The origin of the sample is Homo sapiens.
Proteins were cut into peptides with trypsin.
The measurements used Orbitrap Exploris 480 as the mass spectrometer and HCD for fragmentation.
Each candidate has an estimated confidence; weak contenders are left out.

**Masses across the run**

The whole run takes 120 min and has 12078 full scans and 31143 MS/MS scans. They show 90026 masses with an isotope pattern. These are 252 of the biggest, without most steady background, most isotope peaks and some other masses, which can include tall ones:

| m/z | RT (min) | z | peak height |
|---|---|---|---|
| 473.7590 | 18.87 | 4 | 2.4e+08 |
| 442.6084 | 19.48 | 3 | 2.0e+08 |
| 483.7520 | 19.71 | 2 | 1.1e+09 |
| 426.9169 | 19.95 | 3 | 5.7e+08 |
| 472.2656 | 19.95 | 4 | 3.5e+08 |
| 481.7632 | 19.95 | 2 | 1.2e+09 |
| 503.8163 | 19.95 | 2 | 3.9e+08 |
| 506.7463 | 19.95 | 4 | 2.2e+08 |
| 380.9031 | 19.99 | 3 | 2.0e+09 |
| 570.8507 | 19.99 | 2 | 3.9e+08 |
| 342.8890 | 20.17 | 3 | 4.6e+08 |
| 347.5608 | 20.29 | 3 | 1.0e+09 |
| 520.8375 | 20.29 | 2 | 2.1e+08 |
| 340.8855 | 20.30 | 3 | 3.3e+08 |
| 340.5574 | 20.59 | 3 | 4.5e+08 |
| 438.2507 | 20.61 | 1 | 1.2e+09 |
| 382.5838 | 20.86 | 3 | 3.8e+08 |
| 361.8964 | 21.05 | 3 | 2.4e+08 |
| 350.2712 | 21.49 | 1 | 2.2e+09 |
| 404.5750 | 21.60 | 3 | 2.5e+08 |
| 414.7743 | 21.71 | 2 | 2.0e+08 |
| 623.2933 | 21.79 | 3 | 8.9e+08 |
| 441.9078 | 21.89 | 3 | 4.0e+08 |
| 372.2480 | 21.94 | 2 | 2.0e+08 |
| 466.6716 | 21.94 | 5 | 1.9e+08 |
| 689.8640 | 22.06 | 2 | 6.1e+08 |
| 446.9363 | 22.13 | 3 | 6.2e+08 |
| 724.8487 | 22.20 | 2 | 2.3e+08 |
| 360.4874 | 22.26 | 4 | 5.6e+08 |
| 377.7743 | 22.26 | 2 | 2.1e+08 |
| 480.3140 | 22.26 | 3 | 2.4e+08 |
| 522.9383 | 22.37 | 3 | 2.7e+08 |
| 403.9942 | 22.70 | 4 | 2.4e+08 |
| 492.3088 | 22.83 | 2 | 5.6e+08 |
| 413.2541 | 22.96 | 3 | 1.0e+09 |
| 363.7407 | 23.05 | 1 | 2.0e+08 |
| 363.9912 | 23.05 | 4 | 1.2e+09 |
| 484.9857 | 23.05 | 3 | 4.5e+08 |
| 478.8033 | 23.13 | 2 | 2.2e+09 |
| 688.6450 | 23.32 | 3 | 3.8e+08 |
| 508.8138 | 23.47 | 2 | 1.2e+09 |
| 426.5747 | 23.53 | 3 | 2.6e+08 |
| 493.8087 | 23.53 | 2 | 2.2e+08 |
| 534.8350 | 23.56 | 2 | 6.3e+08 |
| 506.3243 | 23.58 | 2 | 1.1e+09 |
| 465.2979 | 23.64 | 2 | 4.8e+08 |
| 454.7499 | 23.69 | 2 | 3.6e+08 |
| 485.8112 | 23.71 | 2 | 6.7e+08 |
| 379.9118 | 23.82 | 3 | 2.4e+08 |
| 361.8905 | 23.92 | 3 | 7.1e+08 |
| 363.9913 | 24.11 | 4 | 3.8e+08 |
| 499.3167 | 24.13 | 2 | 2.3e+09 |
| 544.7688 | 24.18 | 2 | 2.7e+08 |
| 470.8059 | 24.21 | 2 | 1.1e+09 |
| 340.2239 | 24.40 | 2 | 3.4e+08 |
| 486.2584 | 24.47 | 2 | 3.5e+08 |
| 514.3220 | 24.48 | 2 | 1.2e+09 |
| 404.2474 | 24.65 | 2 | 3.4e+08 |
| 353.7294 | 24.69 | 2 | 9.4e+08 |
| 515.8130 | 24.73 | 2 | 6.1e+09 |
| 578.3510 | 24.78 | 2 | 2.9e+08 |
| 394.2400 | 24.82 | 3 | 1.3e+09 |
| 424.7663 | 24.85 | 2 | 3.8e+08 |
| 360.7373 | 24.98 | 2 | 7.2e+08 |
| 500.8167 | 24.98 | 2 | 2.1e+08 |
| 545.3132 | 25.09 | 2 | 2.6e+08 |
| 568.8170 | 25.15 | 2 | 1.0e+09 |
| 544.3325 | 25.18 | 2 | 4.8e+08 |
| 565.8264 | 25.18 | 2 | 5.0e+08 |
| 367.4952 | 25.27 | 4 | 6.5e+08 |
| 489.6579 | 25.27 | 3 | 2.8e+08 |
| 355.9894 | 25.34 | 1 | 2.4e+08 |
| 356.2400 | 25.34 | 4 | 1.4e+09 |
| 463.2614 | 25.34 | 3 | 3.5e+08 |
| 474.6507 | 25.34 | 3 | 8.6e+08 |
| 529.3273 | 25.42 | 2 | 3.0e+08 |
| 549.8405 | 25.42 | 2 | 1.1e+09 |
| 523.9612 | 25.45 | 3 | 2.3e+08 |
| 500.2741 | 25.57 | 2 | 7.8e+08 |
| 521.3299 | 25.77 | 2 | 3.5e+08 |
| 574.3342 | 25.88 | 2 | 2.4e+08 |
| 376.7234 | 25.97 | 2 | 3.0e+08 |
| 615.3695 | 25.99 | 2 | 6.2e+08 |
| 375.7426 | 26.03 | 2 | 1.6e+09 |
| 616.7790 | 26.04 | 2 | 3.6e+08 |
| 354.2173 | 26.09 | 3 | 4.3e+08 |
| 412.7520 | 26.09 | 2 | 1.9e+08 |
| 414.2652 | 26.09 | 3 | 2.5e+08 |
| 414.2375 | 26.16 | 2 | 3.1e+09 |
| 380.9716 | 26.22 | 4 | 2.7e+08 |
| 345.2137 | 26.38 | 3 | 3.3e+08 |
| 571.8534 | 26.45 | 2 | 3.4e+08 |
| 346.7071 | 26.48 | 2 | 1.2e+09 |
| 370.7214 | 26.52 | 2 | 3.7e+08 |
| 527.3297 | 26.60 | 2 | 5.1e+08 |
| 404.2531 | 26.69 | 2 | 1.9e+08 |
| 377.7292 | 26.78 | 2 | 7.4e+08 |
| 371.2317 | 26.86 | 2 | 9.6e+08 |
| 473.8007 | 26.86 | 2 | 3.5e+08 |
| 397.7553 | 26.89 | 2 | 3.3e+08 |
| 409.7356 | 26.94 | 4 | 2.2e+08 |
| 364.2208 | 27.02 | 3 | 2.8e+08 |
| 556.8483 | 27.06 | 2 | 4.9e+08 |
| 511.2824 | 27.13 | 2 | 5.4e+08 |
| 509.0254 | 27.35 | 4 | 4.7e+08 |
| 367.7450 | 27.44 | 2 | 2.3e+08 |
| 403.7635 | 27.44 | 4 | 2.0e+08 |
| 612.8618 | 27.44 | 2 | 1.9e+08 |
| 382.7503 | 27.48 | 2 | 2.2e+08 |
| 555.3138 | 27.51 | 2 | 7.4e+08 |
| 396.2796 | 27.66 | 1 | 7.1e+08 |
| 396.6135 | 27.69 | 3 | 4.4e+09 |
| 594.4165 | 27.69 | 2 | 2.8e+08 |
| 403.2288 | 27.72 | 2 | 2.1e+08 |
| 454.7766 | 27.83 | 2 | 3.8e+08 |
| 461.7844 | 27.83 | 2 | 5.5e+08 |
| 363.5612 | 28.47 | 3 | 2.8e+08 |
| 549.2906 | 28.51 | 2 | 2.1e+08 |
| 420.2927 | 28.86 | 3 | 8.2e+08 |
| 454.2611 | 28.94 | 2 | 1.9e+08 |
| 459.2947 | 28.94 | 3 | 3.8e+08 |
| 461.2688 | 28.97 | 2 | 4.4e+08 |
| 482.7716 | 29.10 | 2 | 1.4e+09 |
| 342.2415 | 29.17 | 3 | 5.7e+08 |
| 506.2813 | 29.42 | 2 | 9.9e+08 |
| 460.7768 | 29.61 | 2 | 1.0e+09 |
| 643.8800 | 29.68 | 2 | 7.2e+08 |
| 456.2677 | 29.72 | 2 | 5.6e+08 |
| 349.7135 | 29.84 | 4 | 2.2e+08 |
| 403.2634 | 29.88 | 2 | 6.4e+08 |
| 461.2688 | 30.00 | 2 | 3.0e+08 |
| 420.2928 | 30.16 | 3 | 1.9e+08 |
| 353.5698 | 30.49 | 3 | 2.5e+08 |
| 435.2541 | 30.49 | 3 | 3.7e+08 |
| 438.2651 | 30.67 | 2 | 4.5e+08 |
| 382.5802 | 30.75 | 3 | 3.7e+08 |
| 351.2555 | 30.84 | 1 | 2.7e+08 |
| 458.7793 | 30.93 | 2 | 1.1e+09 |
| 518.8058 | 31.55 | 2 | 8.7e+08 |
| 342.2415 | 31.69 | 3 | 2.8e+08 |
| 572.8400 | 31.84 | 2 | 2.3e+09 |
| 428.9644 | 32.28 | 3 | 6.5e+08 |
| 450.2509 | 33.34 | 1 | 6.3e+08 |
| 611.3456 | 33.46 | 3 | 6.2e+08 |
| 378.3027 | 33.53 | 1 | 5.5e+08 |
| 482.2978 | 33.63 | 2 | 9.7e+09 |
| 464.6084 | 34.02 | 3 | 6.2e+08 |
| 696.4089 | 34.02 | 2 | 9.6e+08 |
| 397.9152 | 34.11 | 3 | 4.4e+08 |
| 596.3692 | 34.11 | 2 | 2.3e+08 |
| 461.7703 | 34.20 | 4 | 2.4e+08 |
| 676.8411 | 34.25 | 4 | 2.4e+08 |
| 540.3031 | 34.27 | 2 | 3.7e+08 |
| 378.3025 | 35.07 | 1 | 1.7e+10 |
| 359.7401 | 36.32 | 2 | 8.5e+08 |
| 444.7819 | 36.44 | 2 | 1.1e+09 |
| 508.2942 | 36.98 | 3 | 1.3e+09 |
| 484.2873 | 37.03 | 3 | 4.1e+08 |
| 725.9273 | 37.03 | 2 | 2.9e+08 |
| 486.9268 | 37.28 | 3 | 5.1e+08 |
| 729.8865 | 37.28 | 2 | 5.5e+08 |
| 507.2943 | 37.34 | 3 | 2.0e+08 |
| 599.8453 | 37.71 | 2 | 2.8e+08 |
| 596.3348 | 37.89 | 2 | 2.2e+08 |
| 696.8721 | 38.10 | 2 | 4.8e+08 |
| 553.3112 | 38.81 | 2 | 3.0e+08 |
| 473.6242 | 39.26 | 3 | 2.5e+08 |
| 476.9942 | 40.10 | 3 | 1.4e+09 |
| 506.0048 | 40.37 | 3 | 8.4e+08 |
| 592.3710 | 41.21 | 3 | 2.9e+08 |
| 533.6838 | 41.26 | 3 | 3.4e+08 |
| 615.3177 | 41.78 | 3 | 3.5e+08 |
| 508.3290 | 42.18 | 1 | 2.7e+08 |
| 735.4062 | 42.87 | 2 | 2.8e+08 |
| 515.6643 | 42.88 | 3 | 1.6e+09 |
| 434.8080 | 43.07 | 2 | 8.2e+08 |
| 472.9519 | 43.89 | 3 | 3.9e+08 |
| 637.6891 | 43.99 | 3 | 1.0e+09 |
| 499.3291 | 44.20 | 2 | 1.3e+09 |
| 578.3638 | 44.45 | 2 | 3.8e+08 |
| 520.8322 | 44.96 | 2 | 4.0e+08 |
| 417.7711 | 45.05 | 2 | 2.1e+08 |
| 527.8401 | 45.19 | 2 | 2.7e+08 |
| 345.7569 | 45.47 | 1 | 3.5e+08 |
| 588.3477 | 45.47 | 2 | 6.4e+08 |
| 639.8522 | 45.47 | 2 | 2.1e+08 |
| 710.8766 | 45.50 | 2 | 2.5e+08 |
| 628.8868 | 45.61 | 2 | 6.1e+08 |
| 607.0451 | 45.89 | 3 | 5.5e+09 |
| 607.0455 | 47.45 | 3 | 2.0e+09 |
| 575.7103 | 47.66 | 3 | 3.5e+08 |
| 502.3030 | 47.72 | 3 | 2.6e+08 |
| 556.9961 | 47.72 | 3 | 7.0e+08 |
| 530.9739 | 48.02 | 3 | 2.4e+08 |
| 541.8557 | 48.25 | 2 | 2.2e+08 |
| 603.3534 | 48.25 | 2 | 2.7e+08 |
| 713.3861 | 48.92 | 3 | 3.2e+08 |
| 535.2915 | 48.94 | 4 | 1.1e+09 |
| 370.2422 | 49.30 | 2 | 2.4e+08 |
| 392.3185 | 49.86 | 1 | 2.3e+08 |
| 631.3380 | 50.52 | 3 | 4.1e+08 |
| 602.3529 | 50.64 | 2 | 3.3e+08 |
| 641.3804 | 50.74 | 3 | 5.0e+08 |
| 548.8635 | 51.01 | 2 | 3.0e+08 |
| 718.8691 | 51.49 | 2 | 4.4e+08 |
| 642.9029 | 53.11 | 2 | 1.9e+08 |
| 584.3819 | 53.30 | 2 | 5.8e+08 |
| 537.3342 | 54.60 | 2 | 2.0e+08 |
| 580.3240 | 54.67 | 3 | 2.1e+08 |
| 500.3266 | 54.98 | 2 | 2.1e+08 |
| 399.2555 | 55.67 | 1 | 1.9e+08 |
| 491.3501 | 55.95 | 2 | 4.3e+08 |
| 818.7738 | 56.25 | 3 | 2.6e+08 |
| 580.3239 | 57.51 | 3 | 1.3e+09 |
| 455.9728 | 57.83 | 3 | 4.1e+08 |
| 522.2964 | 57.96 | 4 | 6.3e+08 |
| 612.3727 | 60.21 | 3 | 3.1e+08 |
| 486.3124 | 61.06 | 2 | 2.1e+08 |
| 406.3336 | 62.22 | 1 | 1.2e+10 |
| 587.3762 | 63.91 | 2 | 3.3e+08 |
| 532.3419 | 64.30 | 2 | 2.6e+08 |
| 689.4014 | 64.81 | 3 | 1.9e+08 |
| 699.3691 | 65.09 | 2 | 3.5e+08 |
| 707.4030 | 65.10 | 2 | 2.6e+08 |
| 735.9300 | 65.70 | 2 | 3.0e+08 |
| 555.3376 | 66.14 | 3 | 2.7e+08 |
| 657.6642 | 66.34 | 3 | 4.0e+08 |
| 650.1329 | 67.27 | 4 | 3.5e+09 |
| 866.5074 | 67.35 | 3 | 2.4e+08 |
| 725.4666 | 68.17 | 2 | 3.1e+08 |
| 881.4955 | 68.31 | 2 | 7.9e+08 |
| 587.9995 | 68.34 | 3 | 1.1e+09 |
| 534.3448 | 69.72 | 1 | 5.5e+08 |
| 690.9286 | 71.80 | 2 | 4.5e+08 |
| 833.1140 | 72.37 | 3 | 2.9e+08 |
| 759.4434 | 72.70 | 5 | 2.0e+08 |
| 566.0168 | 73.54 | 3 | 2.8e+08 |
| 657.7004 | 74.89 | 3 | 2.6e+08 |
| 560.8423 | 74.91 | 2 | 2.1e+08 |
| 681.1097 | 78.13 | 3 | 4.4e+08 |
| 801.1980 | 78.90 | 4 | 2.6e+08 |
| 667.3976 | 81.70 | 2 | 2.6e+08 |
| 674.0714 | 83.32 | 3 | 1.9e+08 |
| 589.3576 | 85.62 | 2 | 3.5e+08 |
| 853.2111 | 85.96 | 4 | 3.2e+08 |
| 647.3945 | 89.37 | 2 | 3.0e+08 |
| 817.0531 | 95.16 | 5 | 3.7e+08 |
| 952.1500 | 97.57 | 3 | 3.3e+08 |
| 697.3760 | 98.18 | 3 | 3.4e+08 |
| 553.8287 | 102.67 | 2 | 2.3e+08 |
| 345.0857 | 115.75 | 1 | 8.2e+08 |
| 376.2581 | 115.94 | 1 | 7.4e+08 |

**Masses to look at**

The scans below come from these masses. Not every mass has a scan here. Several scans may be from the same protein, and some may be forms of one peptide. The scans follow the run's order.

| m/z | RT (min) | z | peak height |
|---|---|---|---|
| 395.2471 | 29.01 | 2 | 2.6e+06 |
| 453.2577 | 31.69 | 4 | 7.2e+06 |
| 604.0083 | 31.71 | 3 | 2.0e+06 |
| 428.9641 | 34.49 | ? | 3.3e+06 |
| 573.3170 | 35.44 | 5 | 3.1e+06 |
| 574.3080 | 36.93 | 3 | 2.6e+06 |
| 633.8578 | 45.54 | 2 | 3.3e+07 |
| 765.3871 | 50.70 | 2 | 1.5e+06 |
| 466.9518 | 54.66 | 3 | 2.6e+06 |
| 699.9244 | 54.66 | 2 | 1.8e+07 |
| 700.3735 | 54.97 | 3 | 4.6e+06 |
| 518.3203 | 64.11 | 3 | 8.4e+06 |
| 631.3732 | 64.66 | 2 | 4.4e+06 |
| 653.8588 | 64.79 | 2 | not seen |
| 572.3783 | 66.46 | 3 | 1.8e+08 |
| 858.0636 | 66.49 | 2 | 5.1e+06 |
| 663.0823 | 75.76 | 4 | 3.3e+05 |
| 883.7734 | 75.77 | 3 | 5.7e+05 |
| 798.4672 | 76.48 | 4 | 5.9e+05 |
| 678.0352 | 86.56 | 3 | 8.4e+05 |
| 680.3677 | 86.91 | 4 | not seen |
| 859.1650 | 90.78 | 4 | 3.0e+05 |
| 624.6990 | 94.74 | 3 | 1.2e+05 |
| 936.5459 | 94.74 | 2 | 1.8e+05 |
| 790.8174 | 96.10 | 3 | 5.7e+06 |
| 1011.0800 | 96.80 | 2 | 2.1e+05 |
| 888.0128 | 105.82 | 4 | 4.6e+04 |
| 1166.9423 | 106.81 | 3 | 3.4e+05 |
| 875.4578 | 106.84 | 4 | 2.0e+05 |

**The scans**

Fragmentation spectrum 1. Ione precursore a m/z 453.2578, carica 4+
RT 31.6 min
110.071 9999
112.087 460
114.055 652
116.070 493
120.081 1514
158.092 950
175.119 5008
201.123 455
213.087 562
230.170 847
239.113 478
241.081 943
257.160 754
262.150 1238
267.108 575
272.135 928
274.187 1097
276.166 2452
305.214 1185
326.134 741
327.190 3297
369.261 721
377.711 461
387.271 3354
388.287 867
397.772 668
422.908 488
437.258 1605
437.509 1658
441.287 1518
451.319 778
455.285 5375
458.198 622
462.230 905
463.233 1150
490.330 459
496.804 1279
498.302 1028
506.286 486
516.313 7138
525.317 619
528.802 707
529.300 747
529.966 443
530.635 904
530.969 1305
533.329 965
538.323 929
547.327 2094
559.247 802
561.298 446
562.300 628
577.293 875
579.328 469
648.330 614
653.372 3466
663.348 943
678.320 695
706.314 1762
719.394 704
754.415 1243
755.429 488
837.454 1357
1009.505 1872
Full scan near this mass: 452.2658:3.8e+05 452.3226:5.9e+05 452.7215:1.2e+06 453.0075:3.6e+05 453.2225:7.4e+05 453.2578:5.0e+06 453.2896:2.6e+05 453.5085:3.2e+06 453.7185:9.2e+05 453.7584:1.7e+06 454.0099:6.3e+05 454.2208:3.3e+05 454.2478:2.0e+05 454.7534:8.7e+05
Interpretation: (+304.21)-K(+304.21)GDM(+15.99)THELVR - 0.99
Source protein: Tensin-1 (TNS1, Q9HBL0)
Peak labels: Imm-H 110.071 | Imm-R-NH3 112.087 | y1-NH3 158.092 | y1 175.119 | internal TH 239.113 | y2-NH3 257.160 | internal HE 267.108 | y2 274.187 | tag ion 305.214 | y5++ 327.190 | b1++ 369.261 | y6++ 377.711 | y3 387.271 | b2++ 397.772 | precursor-CH4SO++++ 437.258 | precursor-CH4SO++++ M+1 437.509 | b3++ 455.285 | y4-H2O 498.302 | y4 516.313 | b4++ 528.802 | b4++ M+1 529.300 | b5++ 579.328 | y5 653.372 | y6 754.415 | y7-CH4SO 837.454 | y9-CH4SO 1009.505

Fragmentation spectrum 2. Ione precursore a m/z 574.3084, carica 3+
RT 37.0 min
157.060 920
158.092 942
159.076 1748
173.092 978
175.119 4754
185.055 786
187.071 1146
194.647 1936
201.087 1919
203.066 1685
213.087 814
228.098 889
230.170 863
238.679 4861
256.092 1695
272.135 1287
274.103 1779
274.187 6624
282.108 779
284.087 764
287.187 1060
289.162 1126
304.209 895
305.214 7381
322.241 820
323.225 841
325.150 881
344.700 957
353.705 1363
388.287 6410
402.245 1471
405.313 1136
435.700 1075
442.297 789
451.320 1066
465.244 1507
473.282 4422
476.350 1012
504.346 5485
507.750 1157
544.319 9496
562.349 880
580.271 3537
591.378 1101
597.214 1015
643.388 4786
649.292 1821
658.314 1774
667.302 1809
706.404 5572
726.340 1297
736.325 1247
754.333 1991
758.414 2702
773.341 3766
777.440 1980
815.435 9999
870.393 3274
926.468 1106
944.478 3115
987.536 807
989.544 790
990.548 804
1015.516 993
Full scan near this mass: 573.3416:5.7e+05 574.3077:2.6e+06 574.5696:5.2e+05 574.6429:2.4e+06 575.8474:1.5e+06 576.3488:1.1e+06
Interpretation: K(+304.21)ASDAEGDVAALNR - 0.95
Source protein: a variant or close relative of Tropomyosin alpha-1 chain (TPM1, P09493)
Peak labels: y1-NH3 158.092 | internal AS 159.076 | internal AE-CO 173.092 | y1 175.119 | internal SD-H2O 185.055 | internal DA 187.071 | internal AE 201.087 | internal SD 203.066 | internal ASD-H2O 256.092 | y2-NH3 272.135 | internal ASD 274.103 | b3-H2O++ 287.187 | y2 289.162 | tag ion 305.214 | b4-H2O++ 344.700 | b4++ 353.705 | y3 402.245 | a1 405.313 | y4 473.282 | a2 476.350 | b2 504.346 | y5 544.319 | b3 591.378 | y6 643.388 | b4 706.404 | y7 758.414 | b5 777.440 | y8 815.435 | y9-H2O 926.468 | y9 944.478 | y10 1015.516

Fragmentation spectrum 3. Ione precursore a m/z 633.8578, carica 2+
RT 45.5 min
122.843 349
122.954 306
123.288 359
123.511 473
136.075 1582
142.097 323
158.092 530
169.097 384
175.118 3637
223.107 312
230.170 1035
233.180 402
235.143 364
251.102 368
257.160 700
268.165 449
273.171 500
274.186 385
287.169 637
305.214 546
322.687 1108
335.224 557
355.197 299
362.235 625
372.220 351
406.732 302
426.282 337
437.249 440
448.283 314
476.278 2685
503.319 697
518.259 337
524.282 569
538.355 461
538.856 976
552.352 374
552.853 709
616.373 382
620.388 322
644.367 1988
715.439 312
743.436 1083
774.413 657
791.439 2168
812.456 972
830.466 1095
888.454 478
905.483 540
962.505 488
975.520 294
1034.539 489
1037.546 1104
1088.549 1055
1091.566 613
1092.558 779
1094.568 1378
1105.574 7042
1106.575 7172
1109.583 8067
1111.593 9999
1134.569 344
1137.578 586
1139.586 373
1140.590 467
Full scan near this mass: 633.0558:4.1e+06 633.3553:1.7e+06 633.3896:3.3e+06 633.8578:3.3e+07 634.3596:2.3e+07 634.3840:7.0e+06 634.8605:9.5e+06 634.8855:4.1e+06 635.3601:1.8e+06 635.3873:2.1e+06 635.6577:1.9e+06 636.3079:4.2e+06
Interpretation: (+304.21)-GNPAVSYVR - 0.99
Source protein: IgGFc-binding protein (FCGBP, Q9Y6R7)
Peak labels: Imm-Y 136.075 | y1-NH3 158.092 | y1 175.118 | y2-NH3 257.160 | internal PAV 268.165 | y2 274.186 | tag ion 305.214 | internal PAVS 355.197 | b1 362.235 | y3 437.249 | a2 448.283 | b2 476.278 | internal PAVSY 518.259 | y4 524.282 | a4 616.373 | b4 644.367 | a5 715.439 | b5 743.436 | y7-NH3 774.413 | y7 791.439 | b6-H2O 812.456 | b6 830.466 | y8-NH3 888.454 | y8 905.483 | b7-H2O 975.520

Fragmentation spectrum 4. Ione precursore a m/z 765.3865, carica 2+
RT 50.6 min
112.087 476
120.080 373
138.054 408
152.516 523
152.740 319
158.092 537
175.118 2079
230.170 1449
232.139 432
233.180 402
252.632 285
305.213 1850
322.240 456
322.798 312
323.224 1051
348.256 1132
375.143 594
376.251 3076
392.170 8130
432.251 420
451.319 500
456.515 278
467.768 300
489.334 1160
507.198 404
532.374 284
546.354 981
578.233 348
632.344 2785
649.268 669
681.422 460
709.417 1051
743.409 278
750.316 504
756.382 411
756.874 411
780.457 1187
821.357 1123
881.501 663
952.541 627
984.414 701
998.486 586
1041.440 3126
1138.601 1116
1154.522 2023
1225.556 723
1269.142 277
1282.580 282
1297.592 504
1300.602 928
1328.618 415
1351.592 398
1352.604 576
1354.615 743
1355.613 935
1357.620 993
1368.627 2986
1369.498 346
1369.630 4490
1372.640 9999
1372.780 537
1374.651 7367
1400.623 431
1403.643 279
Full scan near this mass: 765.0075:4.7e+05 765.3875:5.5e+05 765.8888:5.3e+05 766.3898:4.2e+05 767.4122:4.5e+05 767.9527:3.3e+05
Interpretation: (+304.21)-AIGYATAADC(+57.02)GR - 0.99
Source protein: IgGFc-binding protein (FCGBP, Q9Y6R7)
Peak labels: Imm-R-NH3 112.087 | y1-NH3 158.092 | y1 175.118 | y2 232.139 | tag ion 305.213 | a1 348.256 | y3-NH3 375.143 | b1 376.251 | y3 392.170 | b2 489.334 | y4 507.198 | b3 546.354 | y5 578.233 | y6 649.268 | a4 681.422 | b4 709.417 | y7 750.316 | precursor-H2O++ 756.382 | precursor-NH3++ 756.874 | b5 780.457 | y8 821.357 | b6 881.501 | b7 952.541 | y9 984.414 | y10 1041.440 | b9 1138.601 | y11 1154.522

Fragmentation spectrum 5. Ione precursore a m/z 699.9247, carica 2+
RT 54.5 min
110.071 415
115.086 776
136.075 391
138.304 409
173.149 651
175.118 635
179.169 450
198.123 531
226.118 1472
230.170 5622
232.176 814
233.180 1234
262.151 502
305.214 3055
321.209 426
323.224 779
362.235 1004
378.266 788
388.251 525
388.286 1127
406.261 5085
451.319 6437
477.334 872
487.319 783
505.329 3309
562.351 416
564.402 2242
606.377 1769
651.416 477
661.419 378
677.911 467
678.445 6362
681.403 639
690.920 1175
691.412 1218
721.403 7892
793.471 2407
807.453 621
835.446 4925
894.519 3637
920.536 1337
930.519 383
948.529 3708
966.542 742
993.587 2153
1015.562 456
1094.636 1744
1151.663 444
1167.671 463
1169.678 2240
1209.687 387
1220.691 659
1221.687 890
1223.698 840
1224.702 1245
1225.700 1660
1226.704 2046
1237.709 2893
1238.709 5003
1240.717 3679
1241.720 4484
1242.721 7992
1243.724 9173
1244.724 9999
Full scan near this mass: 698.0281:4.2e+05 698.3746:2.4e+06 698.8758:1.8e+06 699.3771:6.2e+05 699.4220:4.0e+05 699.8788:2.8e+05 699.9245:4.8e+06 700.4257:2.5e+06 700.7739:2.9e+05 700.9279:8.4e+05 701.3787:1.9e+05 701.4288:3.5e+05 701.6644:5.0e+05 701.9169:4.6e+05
Interpretation: (+304.21)-TVTN(+0.98)NLK(+304.21) - 0.99
Source protein: Tropomyosin alpha-1 chain (TPM1, P09493)
Peak labels: tag ion 305.214 | a1 378.266 | b1 406.261 | y1 451.319 | a2 477.334 | b2-H2O 487.319 | b2 505.329 | y2 564.402 | b3 606.377 | y3-NH3 661.419 | y3 678.445 | precursor-H2O++ 690.920 | precursor-NH3++ 691.412 | b4 721.403 | y4 793.471 | a5 807.453 | b5 835.446 | y5 894.519 | a6 920.536 | b6-H2O 930.519 | b6 948.529 | y6 993.587

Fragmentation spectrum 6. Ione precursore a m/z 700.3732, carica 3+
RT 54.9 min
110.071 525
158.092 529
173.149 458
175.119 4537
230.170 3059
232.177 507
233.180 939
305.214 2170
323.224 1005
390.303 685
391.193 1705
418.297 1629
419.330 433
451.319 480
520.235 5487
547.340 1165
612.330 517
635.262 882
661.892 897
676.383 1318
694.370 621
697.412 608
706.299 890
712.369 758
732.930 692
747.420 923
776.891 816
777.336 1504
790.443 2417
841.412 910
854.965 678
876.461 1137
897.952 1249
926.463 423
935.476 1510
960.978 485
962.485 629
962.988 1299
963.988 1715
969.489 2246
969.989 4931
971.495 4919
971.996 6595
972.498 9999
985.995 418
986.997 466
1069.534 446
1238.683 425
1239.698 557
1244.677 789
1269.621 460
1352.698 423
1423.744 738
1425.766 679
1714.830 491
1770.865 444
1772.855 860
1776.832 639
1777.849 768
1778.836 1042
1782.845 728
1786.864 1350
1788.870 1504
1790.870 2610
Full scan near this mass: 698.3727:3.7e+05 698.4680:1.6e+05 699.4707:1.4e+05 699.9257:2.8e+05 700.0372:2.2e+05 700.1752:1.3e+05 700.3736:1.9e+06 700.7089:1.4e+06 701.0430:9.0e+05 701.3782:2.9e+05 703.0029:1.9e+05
Interpretation: (+304.21)-LEEAE(+14.02)K(+304.21)AADESER - 0.90
Source protein: Tropomyosin alpha-1 chain (TPM1, P09493) (or a close relative)
Peak labels: y1-NH3 158.092 | y1 175.119 | tag ion 305.214 | a1 390.303 | y3 391.193 | b1 418.297 | y4 520.235 | b2 547.340 | y5 635.262 | b6++ 661.892 | b3 676.383 | precursor-H2O+++ 694.370 | b7++ 697.412 | y6 706.299 | y10++ 712.369 | b8++ 732.930 | b4 747.420 | y11++ 776.891 | y7 777.336 | b9++ 790.443 | y12++ 841.412 | b10++ 854.965 | y9 1352.698 | y10 1423.744

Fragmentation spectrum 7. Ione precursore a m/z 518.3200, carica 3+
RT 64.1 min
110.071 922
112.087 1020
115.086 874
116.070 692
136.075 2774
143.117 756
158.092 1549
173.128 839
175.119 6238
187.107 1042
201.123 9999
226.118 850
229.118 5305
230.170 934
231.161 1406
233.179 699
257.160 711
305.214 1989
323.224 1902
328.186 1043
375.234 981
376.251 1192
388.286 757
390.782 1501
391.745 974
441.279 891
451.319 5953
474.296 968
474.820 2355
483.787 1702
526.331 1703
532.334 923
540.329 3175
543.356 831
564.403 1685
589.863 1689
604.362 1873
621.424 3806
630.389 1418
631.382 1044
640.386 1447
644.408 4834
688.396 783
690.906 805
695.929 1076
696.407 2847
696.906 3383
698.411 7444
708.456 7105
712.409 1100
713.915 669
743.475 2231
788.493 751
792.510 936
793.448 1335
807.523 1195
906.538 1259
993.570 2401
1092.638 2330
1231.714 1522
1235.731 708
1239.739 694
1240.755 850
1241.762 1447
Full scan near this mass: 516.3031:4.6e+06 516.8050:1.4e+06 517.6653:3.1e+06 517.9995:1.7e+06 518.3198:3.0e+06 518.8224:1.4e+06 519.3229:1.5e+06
Interpretation: (+304.21)-RVSYVGLVTVR - 0.99
Source protein: IgGFc-binding protein (FCGBP, Q9Y6R7)
Peak labels: Imm-R-NH3 112.087 | Imm-Y 136.075 | y1-NH3 158.092 | y1 175.119 | b1++ 231.161 | y2-NH3 257.160 | tag ion 305.214 | y3 375.234 | b6++ 483.787 | b7++ 540.329 | b2-NH3 543.356 | b8++ 589.863 | b3-NH3 630.389 | b9-H2O++ 631.382 | b9++ 640.386 | y6 644.408 | y7 743.475 | b4-NH3 793.448 | y8 906.538 | y9 993.570 | y10 1092.638

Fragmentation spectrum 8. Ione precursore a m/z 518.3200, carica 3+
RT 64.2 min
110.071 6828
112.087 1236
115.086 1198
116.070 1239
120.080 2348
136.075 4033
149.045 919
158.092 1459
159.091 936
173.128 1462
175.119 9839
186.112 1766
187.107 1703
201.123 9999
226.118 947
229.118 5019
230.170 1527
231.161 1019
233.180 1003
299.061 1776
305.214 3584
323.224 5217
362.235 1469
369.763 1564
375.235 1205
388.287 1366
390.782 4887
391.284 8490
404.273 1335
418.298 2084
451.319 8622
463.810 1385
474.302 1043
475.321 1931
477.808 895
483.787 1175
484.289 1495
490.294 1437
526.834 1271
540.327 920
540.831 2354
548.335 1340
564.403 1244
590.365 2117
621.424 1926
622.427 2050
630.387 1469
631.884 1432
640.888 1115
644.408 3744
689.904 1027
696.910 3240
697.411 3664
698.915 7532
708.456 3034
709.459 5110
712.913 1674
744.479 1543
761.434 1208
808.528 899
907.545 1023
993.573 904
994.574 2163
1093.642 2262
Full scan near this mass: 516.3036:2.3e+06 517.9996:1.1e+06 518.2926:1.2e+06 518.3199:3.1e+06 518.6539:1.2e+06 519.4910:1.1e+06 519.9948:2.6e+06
Same precursor as scan 7 and at about the same time. Shared peaks include scan 7's b1++, b6++, b7++, y1, y3, y6 and y9.
Interpretation: (+304.21)-RVSYVGLVTVR - 0.99
Source protein: IgGFc-binding protein (FCGBP, Q9Y6R7)
Peak labels: Imm-R-NH3 112.087 | Imm-Y 136.075 | y1-NH3 158.092 | y1 175.119 | b1++ 231.161 | tag ion 305.214 | y3 375.235 | y4 474.302 | b6++ 483.787 | b7++ 540.327 | b3-NH3 630.387 | y6 644.408 | y9 993.573

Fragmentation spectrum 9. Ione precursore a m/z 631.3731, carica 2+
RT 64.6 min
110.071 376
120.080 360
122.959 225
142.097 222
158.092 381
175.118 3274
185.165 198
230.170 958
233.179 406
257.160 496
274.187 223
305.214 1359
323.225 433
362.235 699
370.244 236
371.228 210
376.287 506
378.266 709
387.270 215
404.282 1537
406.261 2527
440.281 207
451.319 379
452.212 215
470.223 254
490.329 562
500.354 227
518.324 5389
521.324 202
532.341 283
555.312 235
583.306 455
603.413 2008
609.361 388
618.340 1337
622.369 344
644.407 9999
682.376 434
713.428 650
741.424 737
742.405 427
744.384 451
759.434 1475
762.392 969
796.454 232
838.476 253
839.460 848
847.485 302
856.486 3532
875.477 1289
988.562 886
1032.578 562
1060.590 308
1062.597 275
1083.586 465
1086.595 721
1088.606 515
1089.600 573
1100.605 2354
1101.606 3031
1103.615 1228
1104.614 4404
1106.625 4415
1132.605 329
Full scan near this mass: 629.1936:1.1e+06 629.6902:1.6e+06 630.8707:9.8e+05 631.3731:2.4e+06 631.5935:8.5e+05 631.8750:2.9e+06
Interpretation: (+304.21)-TPDGSLLVR - 0.99
Source protein: IgGFc-binding protein (FCGBP, Q9Y6R7)
Peak labels: y1-NH3 158.092 | y1 175.118 | y2-NH3 257.160 | y2 274.187 | tag ion 305.214 | y3-NH3 370.244 | internal GSLL 371.228 | a1 378.266 | y3 387.270 | b1 406.261 | internal PDGSL 470.223 | y4 500.354 | internal PDGSLL 583.306 | b3 618.340 | precursor-H2O++ 622.369 | y6 644.407 | y7-H2O 741.424 | y7-NH3 742.405 | b5-H2O 744.384 | y7 759.434 | b5 762.392 | y8-H2O 838.476 | y8-NH3 839.460 | a6 847.485 | y8 856.486 | b6 875.477 | b7 988.562

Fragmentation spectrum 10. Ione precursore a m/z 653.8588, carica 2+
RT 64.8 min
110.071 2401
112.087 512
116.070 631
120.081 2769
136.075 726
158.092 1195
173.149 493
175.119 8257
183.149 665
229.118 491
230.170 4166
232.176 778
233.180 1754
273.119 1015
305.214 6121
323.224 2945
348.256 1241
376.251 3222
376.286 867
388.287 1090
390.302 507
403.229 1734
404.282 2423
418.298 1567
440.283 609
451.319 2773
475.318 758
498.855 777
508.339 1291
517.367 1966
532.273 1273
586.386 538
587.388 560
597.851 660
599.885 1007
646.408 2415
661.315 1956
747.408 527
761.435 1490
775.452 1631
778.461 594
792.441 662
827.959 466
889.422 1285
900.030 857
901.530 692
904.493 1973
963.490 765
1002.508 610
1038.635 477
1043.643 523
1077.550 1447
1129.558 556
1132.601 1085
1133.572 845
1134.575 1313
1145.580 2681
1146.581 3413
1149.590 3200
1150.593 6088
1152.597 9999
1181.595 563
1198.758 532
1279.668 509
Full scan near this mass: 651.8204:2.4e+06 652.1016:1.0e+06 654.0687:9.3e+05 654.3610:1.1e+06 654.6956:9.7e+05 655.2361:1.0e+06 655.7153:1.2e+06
Interpretation: (+304.21)-LVEEELDR - 0.99
Source protein: Tropomyosin alpha-1 chain (TPM1, P09493) (or a close relative)
Peak labels: Imm-R-NH3 112.087 | y1-NH3 158.092 | y1 175.119 | y2-NH3 273.119 | tag ion 305.214 | a1 390.302 | y3 403.229 | b1 418.298 | b2 517.367 | y4 532.273 | b3 646.408 | y5 661.315 | b4 775.452 | y7 889.422 | b5 904.493 | b7 1132.601

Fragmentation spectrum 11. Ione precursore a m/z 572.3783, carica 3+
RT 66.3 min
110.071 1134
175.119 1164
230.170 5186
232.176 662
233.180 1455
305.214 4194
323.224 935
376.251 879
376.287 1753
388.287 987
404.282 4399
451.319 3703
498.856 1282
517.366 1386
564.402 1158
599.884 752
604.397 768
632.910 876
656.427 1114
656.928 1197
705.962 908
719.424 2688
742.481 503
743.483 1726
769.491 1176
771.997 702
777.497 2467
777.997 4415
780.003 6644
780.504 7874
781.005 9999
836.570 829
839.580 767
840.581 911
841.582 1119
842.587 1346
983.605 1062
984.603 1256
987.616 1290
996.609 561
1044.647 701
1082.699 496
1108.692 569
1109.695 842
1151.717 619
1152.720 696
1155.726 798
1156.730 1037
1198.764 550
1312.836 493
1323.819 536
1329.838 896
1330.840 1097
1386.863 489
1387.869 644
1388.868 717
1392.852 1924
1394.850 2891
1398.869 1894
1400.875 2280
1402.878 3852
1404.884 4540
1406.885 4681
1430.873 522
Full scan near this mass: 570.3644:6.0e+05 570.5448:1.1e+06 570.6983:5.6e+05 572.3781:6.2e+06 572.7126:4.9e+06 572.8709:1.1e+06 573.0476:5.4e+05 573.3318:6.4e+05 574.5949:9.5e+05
Interpretation: (+304.21)-VLSDK(+304.21)LK(+304.21) - 0.99
Source protein: Tropomyosin alpha-1 chain (TPM1, P09493)
Peak labels: tag ion 305.214 | a1 376.287 | b1 404.282 | y1 451.319 | y3++ 498.856 | b2 517.366 | y2 564.402 | y5++ 599.884 | b3 604.397 | b6++ 632.910 | y6++ 656.427 | y6++ M+1 656.928 | b4 719.424 | b5 1151.717 | b5 M+1 1152.720 | y5 1198.764

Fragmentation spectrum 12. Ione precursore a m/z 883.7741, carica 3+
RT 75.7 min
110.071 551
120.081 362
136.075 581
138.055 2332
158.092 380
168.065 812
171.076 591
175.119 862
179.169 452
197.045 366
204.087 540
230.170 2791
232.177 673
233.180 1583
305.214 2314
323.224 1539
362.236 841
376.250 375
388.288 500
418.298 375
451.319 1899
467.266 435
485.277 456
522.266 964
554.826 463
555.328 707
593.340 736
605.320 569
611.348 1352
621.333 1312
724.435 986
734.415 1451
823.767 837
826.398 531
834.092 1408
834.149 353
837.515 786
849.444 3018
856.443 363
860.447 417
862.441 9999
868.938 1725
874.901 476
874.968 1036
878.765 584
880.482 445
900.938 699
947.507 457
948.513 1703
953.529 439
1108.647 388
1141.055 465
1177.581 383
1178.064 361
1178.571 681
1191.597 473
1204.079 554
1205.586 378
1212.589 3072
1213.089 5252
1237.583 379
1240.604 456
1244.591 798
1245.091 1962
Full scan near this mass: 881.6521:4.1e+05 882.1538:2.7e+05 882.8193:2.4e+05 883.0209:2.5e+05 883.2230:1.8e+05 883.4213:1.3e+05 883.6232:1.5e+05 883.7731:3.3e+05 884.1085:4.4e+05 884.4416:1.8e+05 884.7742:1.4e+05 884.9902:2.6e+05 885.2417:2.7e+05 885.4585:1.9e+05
Interpretation: (+304.21)-GC(+57.02)VLDVC(+57.02)M(+15.99)GGGDRDILC(+57.02)K(+304.21) - 0.99
Source protein: IgGFc-binding protein (FCGBP, Q9Y6R7)
Peak labels: tag ion 305.214 | b1 362.236 | y1 451.319 | b2 522.266 | y6++ 554.826 | a3 593.340 | y2 611.348 | b3 621.333 | y3 724.435 | b4 734.415 | y4 837.515 | b5 849.444 | precursor-CH4SO+++ 862.441 | y13-CH4SO++ 868.938 | y13++ 900.938 | b6 948.513 | y6 1108.647

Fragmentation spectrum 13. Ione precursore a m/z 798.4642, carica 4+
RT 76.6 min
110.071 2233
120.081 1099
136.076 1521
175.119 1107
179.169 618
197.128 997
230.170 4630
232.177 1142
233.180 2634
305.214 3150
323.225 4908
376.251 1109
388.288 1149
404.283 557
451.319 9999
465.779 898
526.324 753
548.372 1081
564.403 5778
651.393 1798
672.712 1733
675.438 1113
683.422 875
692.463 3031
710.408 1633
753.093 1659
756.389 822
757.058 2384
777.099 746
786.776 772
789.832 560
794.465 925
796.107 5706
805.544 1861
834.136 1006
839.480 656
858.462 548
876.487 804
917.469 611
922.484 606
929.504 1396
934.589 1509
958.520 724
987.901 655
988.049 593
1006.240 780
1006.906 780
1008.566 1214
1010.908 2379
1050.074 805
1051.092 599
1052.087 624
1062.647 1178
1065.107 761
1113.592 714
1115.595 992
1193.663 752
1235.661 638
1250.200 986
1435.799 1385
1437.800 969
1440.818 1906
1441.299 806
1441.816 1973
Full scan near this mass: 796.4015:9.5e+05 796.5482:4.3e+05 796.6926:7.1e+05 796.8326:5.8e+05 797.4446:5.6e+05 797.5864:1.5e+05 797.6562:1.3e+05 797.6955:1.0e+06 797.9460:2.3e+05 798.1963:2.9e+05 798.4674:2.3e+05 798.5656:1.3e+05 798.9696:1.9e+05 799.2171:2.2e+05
Interpretation: (+304.21)-AQK(+304.21)DE(+14.02)EK(+304.21)MEIQEIQLK(+304.21) - 0.30; else (+304.21)-AQK(+304.21)DEE(+14.02)K(+304.21)MEIQEIQLK(+304.21) - 0.30; else (+304.21)-AQK(+304.21)DEEK(+304.21)ME(+14.02)IQEIQLK(+304.21) - 0.25; else something unlisted - 0.15
Source protein: Tropomyosin alpha-1 chain (TPM1, P09493)
Peak labels, taking the likeliest candidate: tag ion 305.214 | b1 376.251 | y1 451.319 | b4++ 526.324 | y2 564.403 | b9+++ 672.712 | y3-NH3 675.438 | y3 692.463 | b10+++ 710.408 | b11+++ 753.093 | b12+++ 796.107 | y4 805.544 | b14+++ 876.487 | y5 934.589 | b9++ 1008.566 | y6 1062.647 | b10++ 1065.107 | b12++ 1193.663 | b13++ 1250.200

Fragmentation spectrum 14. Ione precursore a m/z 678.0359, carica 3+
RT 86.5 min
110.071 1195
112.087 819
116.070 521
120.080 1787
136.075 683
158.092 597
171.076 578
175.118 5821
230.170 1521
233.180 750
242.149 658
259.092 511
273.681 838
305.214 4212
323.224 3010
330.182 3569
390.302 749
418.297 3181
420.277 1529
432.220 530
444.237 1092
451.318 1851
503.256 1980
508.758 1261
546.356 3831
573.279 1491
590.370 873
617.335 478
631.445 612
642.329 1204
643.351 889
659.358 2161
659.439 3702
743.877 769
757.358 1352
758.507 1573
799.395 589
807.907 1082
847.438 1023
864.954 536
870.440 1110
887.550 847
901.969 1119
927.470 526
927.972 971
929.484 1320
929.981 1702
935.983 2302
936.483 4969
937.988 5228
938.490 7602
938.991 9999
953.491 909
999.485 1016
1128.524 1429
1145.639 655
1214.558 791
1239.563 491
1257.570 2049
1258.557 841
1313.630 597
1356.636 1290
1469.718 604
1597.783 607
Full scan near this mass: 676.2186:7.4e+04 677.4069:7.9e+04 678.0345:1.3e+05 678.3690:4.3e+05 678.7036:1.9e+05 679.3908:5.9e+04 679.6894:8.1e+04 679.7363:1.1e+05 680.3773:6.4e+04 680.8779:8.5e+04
Interpretation: (+304.21)-IQLVEEELDRAQER - 0.99
Source protein: Tropomyosin alpha-1 chain (TPM1, P09493) (or a close relative)
Peak labels: Imm-R-NH3 112.087 | y1-NH3 158.092 | y1 175.118 | internal QL 242.149 | internal EE 259.092 | tag ion 305.214 | y5++ 330.182 | a1 390.302 | b1 418.297 | y3 432.220 | y7++ 444.237 | y4 503.256 | y8++ 508.758 | b2 546.356 | y9++ 573.279 | a3 631.445 | y5-NH3 642.329 | y5 659.358 | b3 659.439 | y12++ 743.877 | y6-NH3 757.358 | b4 758.507 | y13-NH3++ 799.395 | y13++ 807.907 | y7-NH3 870.440 | b5 887.550 | y8-NH3 999.485 | y9-NH3 1128.524 | b7 1145.639 | y10-NH3 1257.570 | y11-NH3 1356.636 | y12-NH3 1469.718 | y13-NH3 1597.783

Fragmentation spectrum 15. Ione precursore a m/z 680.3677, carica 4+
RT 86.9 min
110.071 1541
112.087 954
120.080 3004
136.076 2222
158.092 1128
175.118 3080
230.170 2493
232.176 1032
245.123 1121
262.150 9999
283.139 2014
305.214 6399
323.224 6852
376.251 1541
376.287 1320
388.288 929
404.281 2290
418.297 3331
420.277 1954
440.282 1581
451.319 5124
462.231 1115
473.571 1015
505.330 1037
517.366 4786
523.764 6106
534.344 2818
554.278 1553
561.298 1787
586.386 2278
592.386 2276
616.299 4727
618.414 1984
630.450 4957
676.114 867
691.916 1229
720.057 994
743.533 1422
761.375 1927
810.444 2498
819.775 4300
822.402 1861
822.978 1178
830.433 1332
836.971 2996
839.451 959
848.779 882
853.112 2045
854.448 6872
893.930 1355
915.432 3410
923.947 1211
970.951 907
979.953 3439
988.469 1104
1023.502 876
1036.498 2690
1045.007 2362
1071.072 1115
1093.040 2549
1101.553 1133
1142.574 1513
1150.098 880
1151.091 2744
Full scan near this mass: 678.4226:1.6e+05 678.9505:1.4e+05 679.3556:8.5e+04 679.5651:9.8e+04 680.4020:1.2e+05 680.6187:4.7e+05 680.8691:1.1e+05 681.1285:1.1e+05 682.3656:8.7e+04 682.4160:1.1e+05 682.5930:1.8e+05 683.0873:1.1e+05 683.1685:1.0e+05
Interpretation: (+304.21)-LVILEGELERSEERAEVAESR - 0.99
Source protein: a variant or close relative of Tropomyosin alpha-1 chain (TPM1, P09493)
Peak labels: Imm-R-NH3 112.087 | y1-NH3 158.092 | y1 175.118 | y2-NH3 245.123 | y2 262.150 | tag ion 305.214 | b1 418.297 | y4 462.231 | y12+++ 473.571 | b2 517.366 | y9++ 523.764 | y14+++ 554.278 | y5 561.298 | y16+++ 616.299 | b3 630.450 | precursor-NH3++++ 676.114 | b16+++ 720.057 | b4 743.533 | y7 761.375 | b19+++ 819.775 | y14-NH3++ 822.402 | b12++ 836.971 | b20+++ 848.779 | y16-NH3++ 915.432 | y16++ 923.947 | y17-NH3++ 979.953 | y17++ 988.469 | y18-NH3++ 1036.498 | y18++ 1045.007 | b16-NH3++ 1071.072 | y19-NH3++ 1093.040 | y19++ 1101.553 | y20-NH3++ 1142.574 | y20++ 1151.091

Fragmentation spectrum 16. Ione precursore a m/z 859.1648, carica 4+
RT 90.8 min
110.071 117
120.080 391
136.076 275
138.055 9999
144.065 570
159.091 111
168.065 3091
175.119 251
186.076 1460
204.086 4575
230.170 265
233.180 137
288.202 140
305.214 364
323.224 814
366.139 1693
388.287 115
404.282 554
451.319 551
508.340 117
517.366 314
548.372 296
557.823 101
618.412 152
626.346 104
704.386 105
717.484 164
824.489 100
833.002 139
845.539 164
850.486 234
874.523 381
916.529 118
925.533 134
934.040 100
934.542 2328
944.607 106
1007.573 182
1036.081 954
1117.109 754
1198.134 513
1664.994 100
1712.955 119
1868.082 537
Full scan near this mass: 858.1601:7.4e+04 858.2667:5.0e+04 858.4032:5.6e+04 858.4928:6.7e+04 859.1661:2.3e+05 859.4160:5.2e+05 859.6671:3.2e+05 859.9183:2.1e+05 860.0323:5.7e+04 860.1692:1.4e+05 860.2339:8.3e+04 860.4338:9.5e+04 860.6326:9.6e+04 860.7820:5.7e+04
Interpretation: (+304.21)-VITVQVAN(+1768.64)FTLR - 0.90
Source protein: IgGFc-binding protein (FCGBP, Q9Y6R7)
Peak labels: Imm-F 120.080 | oxonium HexNAc fragment 138.055 | oxonium HexNAc fragment 144.065 | oxonium HexNAc-2H2O 168.065 | y1 175.119 | oxonium HexNAc-H2O 186.076 | oxonium HexNAc 204.086 | y2 288.202 | tag ion 305.214 | oxonium HexHexNAc 366.139 | b1 404.282 | b2 517.366 | b3 618.412 | b4 717.484 | Y0++ 833.002 | b5 845.539 | Y1++ 934.542 | b6 944.607 | Y1+Fuc++ 1007.573 | Y2++ 1036.081 | Y3++ 1117.109 | Y4++ 1198.134 | Y0 1664.994 | Y1 1868.082

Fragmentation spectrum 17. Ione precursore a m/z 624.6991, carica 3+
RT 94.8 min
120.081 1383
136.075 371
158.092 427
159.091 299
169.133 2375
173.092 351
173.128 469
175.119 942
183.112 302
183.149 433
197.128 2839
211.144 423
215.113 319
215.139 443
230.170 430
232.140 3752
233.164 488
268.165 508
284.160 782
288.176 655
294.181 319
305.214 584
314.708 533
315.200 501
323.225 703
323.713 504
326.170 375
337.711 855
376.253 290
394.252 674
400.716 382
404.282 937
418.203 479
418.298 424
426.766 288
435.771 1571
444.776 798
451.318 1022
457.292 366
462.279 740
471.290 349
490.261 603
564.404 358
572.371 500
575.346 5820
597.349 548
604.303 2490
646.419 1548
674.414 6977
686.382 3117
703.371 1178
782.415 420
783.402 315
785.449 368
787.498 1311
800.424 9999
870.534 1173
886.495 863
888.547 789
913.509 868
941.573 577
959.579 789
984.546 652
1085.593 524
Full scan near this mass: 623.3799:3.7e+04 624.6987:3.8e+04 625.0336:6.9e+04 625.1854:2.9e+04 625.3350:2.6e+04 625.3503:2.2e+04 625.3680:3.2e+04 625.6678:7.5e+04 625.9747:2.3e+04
Interpretation: (+304.21)-VNGVLTALPVSVADGR - 0.99
Source protein: IgGFc-binding protein (FCGBP, Q9Y6R7)
Peak labels: y1-NH3 158.092 | internal PV-CO 169.133 | internal TA 173.092 | y1 175.119 | internal LP-CO 183.149 | internal PV 197.128 | internal LP 211.144 | y2-NH3 215.113 | internal LT 215.139 | y2 232.140 | internal PVS 284.160 | tag ion 305.214 | y8++ 400.716 | b1 404.282 | y4 418.203 | b3 575.346 | y6 604.303 | a4 646.419 | b4 674.414 | y7 703.371 | y8-H2O 782.415 | y8-NH3 783.402 | b5 787.498 | y8 800.424 | b6-H2O 870.534 | b6 888.547 | y9 913.509 | b7-H2O 941.573 | b7 959.579 | y10 984.546 | y11 1085.593

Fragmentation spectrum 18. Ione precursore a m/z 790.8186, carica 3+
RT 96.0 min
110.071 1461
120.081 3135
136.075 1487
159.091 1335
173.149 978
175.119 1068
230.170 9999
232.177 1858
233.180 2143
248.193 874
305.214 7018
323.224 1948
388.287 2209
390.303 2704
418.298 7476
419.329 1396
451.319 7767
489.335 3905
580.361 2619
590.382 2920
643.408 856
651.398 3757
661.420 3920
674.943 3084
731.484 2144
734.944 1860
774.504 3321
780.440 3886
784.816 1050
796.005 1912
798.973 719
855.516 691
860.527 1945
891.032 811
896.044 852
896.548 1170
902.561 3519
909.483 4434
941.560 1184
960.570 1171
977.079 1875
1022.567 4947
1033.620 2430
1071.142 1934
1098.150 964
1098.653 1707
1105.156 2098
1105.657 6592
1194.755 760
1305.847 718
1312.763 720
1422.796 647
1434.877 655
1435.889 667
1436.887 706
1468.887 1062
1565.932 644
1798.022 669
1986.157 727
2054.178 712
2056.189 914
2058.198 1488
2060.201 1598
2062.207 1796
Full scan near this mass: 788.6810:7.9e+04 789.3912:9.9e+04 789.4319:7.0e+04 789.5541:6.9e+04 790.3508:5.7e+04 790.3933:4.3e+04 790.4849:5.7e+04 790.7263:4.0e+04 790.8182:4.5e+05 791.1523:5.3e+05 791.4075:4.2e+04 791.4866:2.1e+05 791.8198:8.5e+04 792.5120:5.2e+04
Interpretation: none found

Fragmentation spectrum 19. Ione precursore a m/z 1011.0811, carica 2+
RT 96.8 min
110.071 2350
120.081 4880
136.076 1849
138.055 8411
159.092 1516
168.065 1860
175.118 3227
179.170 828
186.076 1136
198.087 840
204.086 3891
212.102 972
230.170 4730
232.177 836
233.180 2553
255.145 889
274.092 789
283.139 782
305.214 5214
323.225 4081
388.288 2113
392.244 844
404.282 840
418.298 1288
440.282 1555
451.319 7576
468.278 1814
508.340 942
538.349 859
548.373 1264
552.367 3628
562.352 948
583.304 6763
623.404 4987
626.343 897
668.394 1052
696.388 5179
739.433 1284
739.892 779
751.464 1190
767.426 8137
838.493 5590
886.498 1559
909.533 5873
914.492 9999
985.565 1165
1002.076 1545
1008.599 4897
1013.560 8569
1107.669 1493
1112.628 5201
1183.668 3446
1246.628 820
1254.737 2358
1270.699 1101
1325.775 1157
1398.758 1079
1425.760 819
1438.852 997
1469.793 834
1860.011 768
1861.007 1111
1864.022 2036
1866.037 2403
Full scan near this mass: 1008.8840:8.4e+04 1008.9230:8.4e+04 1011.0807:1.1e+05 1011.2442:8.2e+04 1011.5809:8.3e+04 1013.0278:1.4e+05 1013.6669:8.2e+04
Interpretation: (+304.21)-YDLAFVVASQATK(+304.21) - 0.99
Source protein: IgGFc-binding protein (FCGBP, Q9Y6R7)
Peak labels: Imm-F 120.081 | Imm-Y 136.076 | tag ion 305.214 | a1 440.282 | y1 451.319 | b1 468.278 | y2 552.367 | b2 583.304 | y3 623.404 | a3 668.394 | b3 696.388 | a4 739.433 | y4 751.464 | b4 767.426 | y5 838.493 | a5 886.498 | y6 909.533 | b5 914.492 | a6 985.565 | precursor-H2O++ 1002.076 | y7 1008.599 | b6 1013.560 | y8 1107.669 | b7 1112.628 | b8 1183.668 | y9 1254.737 | b9 1270.699 | y10 1325.775 | b10 1398.758 | y11 1438.852 | b11 1469.793

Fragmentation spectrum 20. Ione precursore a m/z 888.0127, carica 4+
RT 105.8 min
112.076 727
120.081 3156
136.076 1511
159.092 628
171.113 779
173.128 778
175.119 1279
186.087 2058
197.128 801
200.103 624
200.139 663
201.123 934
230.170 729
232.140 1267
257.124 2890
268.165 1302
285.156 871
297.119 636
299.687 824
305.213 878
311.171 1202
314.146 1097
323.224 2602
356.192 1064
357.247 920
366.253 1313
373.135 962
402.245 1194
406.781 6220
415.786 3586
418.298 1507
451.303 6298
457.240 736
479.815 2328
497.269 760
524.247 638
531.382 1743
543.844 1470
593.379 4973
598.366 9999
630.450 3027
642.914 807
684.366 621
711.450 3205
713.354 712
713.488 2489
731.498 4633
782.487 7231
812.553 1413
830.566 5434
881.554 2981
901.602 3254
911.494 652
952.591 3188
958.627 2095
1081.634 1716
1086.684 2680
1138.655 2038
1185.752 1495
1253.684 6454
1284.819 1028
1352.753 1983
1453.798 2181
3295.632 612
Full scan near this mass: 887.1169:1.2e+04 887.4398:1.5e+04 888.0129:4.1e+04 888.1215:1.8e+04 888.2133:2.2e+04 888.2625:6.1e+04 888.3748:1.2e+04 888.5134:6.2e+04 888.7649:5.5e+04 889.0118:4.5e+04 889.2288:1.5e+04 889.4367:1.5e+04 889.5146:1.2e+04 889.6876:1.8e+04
Interpretation: (+304.21)-LLVTVAGQVVSLAQGQQVTVDGEAVALPVAVGR - 0.99
Source protein: IgGFc-binding protein (FCGBP, Q9Y6R7)
Peak labels: internal VA 171.113 | internal VT-CO 173.128 | y1 175.119 | internal GQ 186.087 | internal PV 197.128 | internal AQ 200.103 | internal VT 201.123 | y2 232.140 | internal QQ 257.124 | internal PVA 268.165 | internal GQV 285.156 | y6++ 299.687 | tag ion 305.213 | internal QGQ 314.146 | internal QQV 356.192 | internal DGEA 373.135 | y4 402.245 | b1 418.298 | internal QQVT 457.240 | b2 531.382 | y6 598.366 | b3 630.450 | y7 711.450 | b4-H2O 713.488 | b4 731.498 | y8 782.487 | b5-H2O 812.553 | b5 830.566 | y9 881.554 | b6 901.602 | y10 952.591 | b7 958.627 | y11 1081.634 | b8 1086.684 | y12 1138.655 | b9 1185.752 | y13 1253.684 | b10 1284.819 | y14 1352.753 | y15 1453.798

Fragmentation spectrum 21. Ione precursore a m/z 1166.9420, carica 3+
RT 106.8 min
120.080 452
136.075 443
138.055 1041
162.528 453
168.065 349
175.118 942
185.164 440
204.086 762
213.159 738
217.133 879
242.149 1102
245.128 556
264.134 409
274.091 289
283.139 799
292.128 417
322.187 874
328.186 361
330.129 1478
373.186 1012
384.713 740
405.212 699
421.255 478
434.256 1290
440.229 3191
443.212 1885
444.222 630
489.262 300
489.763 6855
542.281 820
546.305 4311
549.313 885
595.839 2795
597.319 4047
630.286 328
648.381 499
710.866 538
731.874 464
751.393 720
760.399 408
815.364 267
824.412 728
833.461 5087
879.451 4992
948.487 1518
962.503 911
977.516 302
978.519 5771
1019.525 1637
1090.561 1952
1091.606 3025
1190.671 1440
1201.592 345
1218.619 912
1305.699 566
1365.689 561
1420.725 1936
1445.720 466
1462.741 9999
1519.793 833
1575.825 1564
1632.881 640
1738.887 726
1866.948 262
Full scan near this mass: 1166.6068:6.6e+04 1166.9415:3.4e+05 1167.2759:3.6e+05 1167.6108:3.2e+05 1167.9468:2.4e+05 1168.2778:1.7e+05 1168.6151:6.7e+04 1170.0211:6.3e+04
Interpretation: (+304.21)-EYPGQVLVDDVLQYLPFQAADGQVQVFR - 0.99
Source protein: IgGFc-binding protein (FCGBP, Q9Y6R7)
Peak labels: Imm-F 120.080 | Imm-Y 136.075 | y1 175.118 | internal VL-CO 185.164 | internal VL 213.159 | internal PF-CO 217.133 | internal LQ 242.149 | internal PF 245.128 | internal QY-CO 264.134 | internal PGQ 283.139 | internal QY 292.128 | y2 322.187 | internal LVD 328.186 | internal VDD 330.129 | internal PFQ 373.186 | internal LQY 405.212 | y3 421.255 | b1 434.256 | internal LVDD 443.212 | internal PFQA 444.222 | y4 549.313 | b2 597.319 | internal PFQAAD 630.286 | y5 648.381 | y13++ 731.874 | b4 751.393 | y7 833.461 | b5 879.451 | y8 948.487 | b6 978.519 | y9 1019.525 | y10 1090.561 | b7 1091.606 | b8 1190.671 | y11-NH3 1201.592 | y11 1218.619 | b9 1305.699 | y12 1365.689 | b10 1420.725 | y13-NH3 1445.720 | y13 1462.741 | b11 1519.793 | y14 1575.825 | b12 1632.881 | y15 1738.887 | y16 1866.948

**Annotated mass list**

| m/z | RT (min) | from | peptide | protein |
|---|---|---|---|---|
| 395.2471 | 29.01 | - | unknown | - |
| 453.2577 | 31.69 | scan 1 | (+304.21)-K(+304.21)GDM(+15.99)THELVR | TNS1 |
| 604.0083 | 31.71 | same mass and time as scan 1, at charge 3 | (+304.21)-K(+304.21)GDM(+15.99)THELVR | TNS1 |
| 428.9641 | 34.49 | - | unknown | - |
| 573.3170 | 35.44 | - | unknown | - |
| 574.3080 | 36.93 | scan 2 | K(+304.21)ASDAEGDVAALNR | a variant or close relative of TPM1 |
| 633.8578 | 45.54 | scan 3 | (+304.21)-GNPAVSYVR | FCGBP |
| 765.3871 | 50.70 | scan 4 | (+304.21)-AIGYATAADC(+57.02)GR | FCGBP |
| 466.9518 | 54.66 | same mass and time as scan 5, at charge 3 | (+304.21)-TVTN(+0.98)NLK(+304.21) | TPM1 |
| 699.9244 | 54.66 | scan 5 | (+304.21)-TVTN(+0.98)NLK(+304.21) | TPM1 |
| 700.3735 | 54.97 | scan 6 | (+304.21)-LEEAE(+14.02)K(+304.21)AADESER | TPM1 (or a close relative) |
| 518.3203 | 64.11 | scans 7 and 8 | (+304.21)-RVSYVGLVTVR | FCGBP |
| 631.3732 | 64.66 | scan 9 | (+304.21)-TPDGSLLVR | FCGBP |
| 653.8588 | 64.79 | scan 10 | (+304.21)-LVEEELDR | TPM1 (or a close relative) |
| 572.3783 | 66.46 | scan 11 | (+304.21)-VLSDK(+304.21)LK(+304.21) | TPM1 |
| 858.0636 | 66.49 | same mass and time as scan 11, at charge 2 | (+304.21)-VLSDK(+304.21)LK(+304.21) | TPM1 |
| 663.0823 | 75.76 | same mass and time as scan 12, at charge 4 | (+304.21)-GC(+57.02)VLDVC(+57.02)M(+15.99)GGGDRDILC(+57.02)K(+304.21) | FCGBP |
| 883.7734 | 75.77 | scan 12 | (+304.21)-GC(+57.02)VLDVC(+57.02)M(+15.99)GGGDRDILC(+57.02)K(+304.21) | FCGBP |
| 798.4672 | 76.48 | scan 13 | (+304.21)-AQK(+304.21)DE(+14.02)EK(+304.21)MEIQEIQLK(+304.21) (site uncertain) | TPM1 |
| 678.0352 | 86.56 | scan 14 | (+304.21)-IQLVEEELDRAQER | TPM1 (or a close relative) |
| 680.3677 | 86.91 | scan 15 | (+304.21)-LVILEGELERSEERAEVAESR | a variant or close relative of TPM1 |
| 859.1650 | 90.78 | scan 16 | (+304.21)-VITVQVAN(+1768.64)FTLR | FCGBP |
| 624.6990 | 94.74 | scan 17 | (+304.21)-VNGVLTALPVSVADGR | FCGBP |
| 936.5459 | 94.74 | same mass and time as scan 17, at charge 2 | (+304.21)-VNGVLTALPVSVADGR | FCGBP |
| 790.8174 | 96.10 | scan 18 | unknown | - |
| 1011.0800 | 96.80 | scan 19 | (+304.21)-YDLAFVVASQATK(+304.21) | FCGBP |
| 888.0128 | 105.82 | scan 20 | (+304.21)-LLVTVAGQVVSLAQGQQVTVDGEAVALPVAVGR | FCGBP |
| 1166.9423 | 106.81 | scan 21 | (+304.21)-EYPGQVLVDDVLQYLPFQAADGQVQVFR | FCGBP |
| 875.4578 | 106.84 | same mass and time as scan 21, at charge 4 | (+304.21)-EYPGQVLVDDVLQYLPFQAADGQVQVFR | FCGBP |

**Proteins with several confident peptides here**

- Scans 2, 5, 6, 10, 11, 13, 14 and 15: 8 peptides of Tropomyosin alpha-1 chain (TPM1, P09493) or of its close relatives.
- Scans 3, 4, 7, 8, 9, 12, 16, 17, 19, 20 and 21: 10 peptides of IgGFc-binding protein (FCGBP, Q9Y6R7). These scans cover residues 263-275, 423-434, 524-534, 937-964, 1310-1321, 1725-1733, 1756-1771, 1904-1921, 4910-4942 and 5333-5341 of its 5405 residues.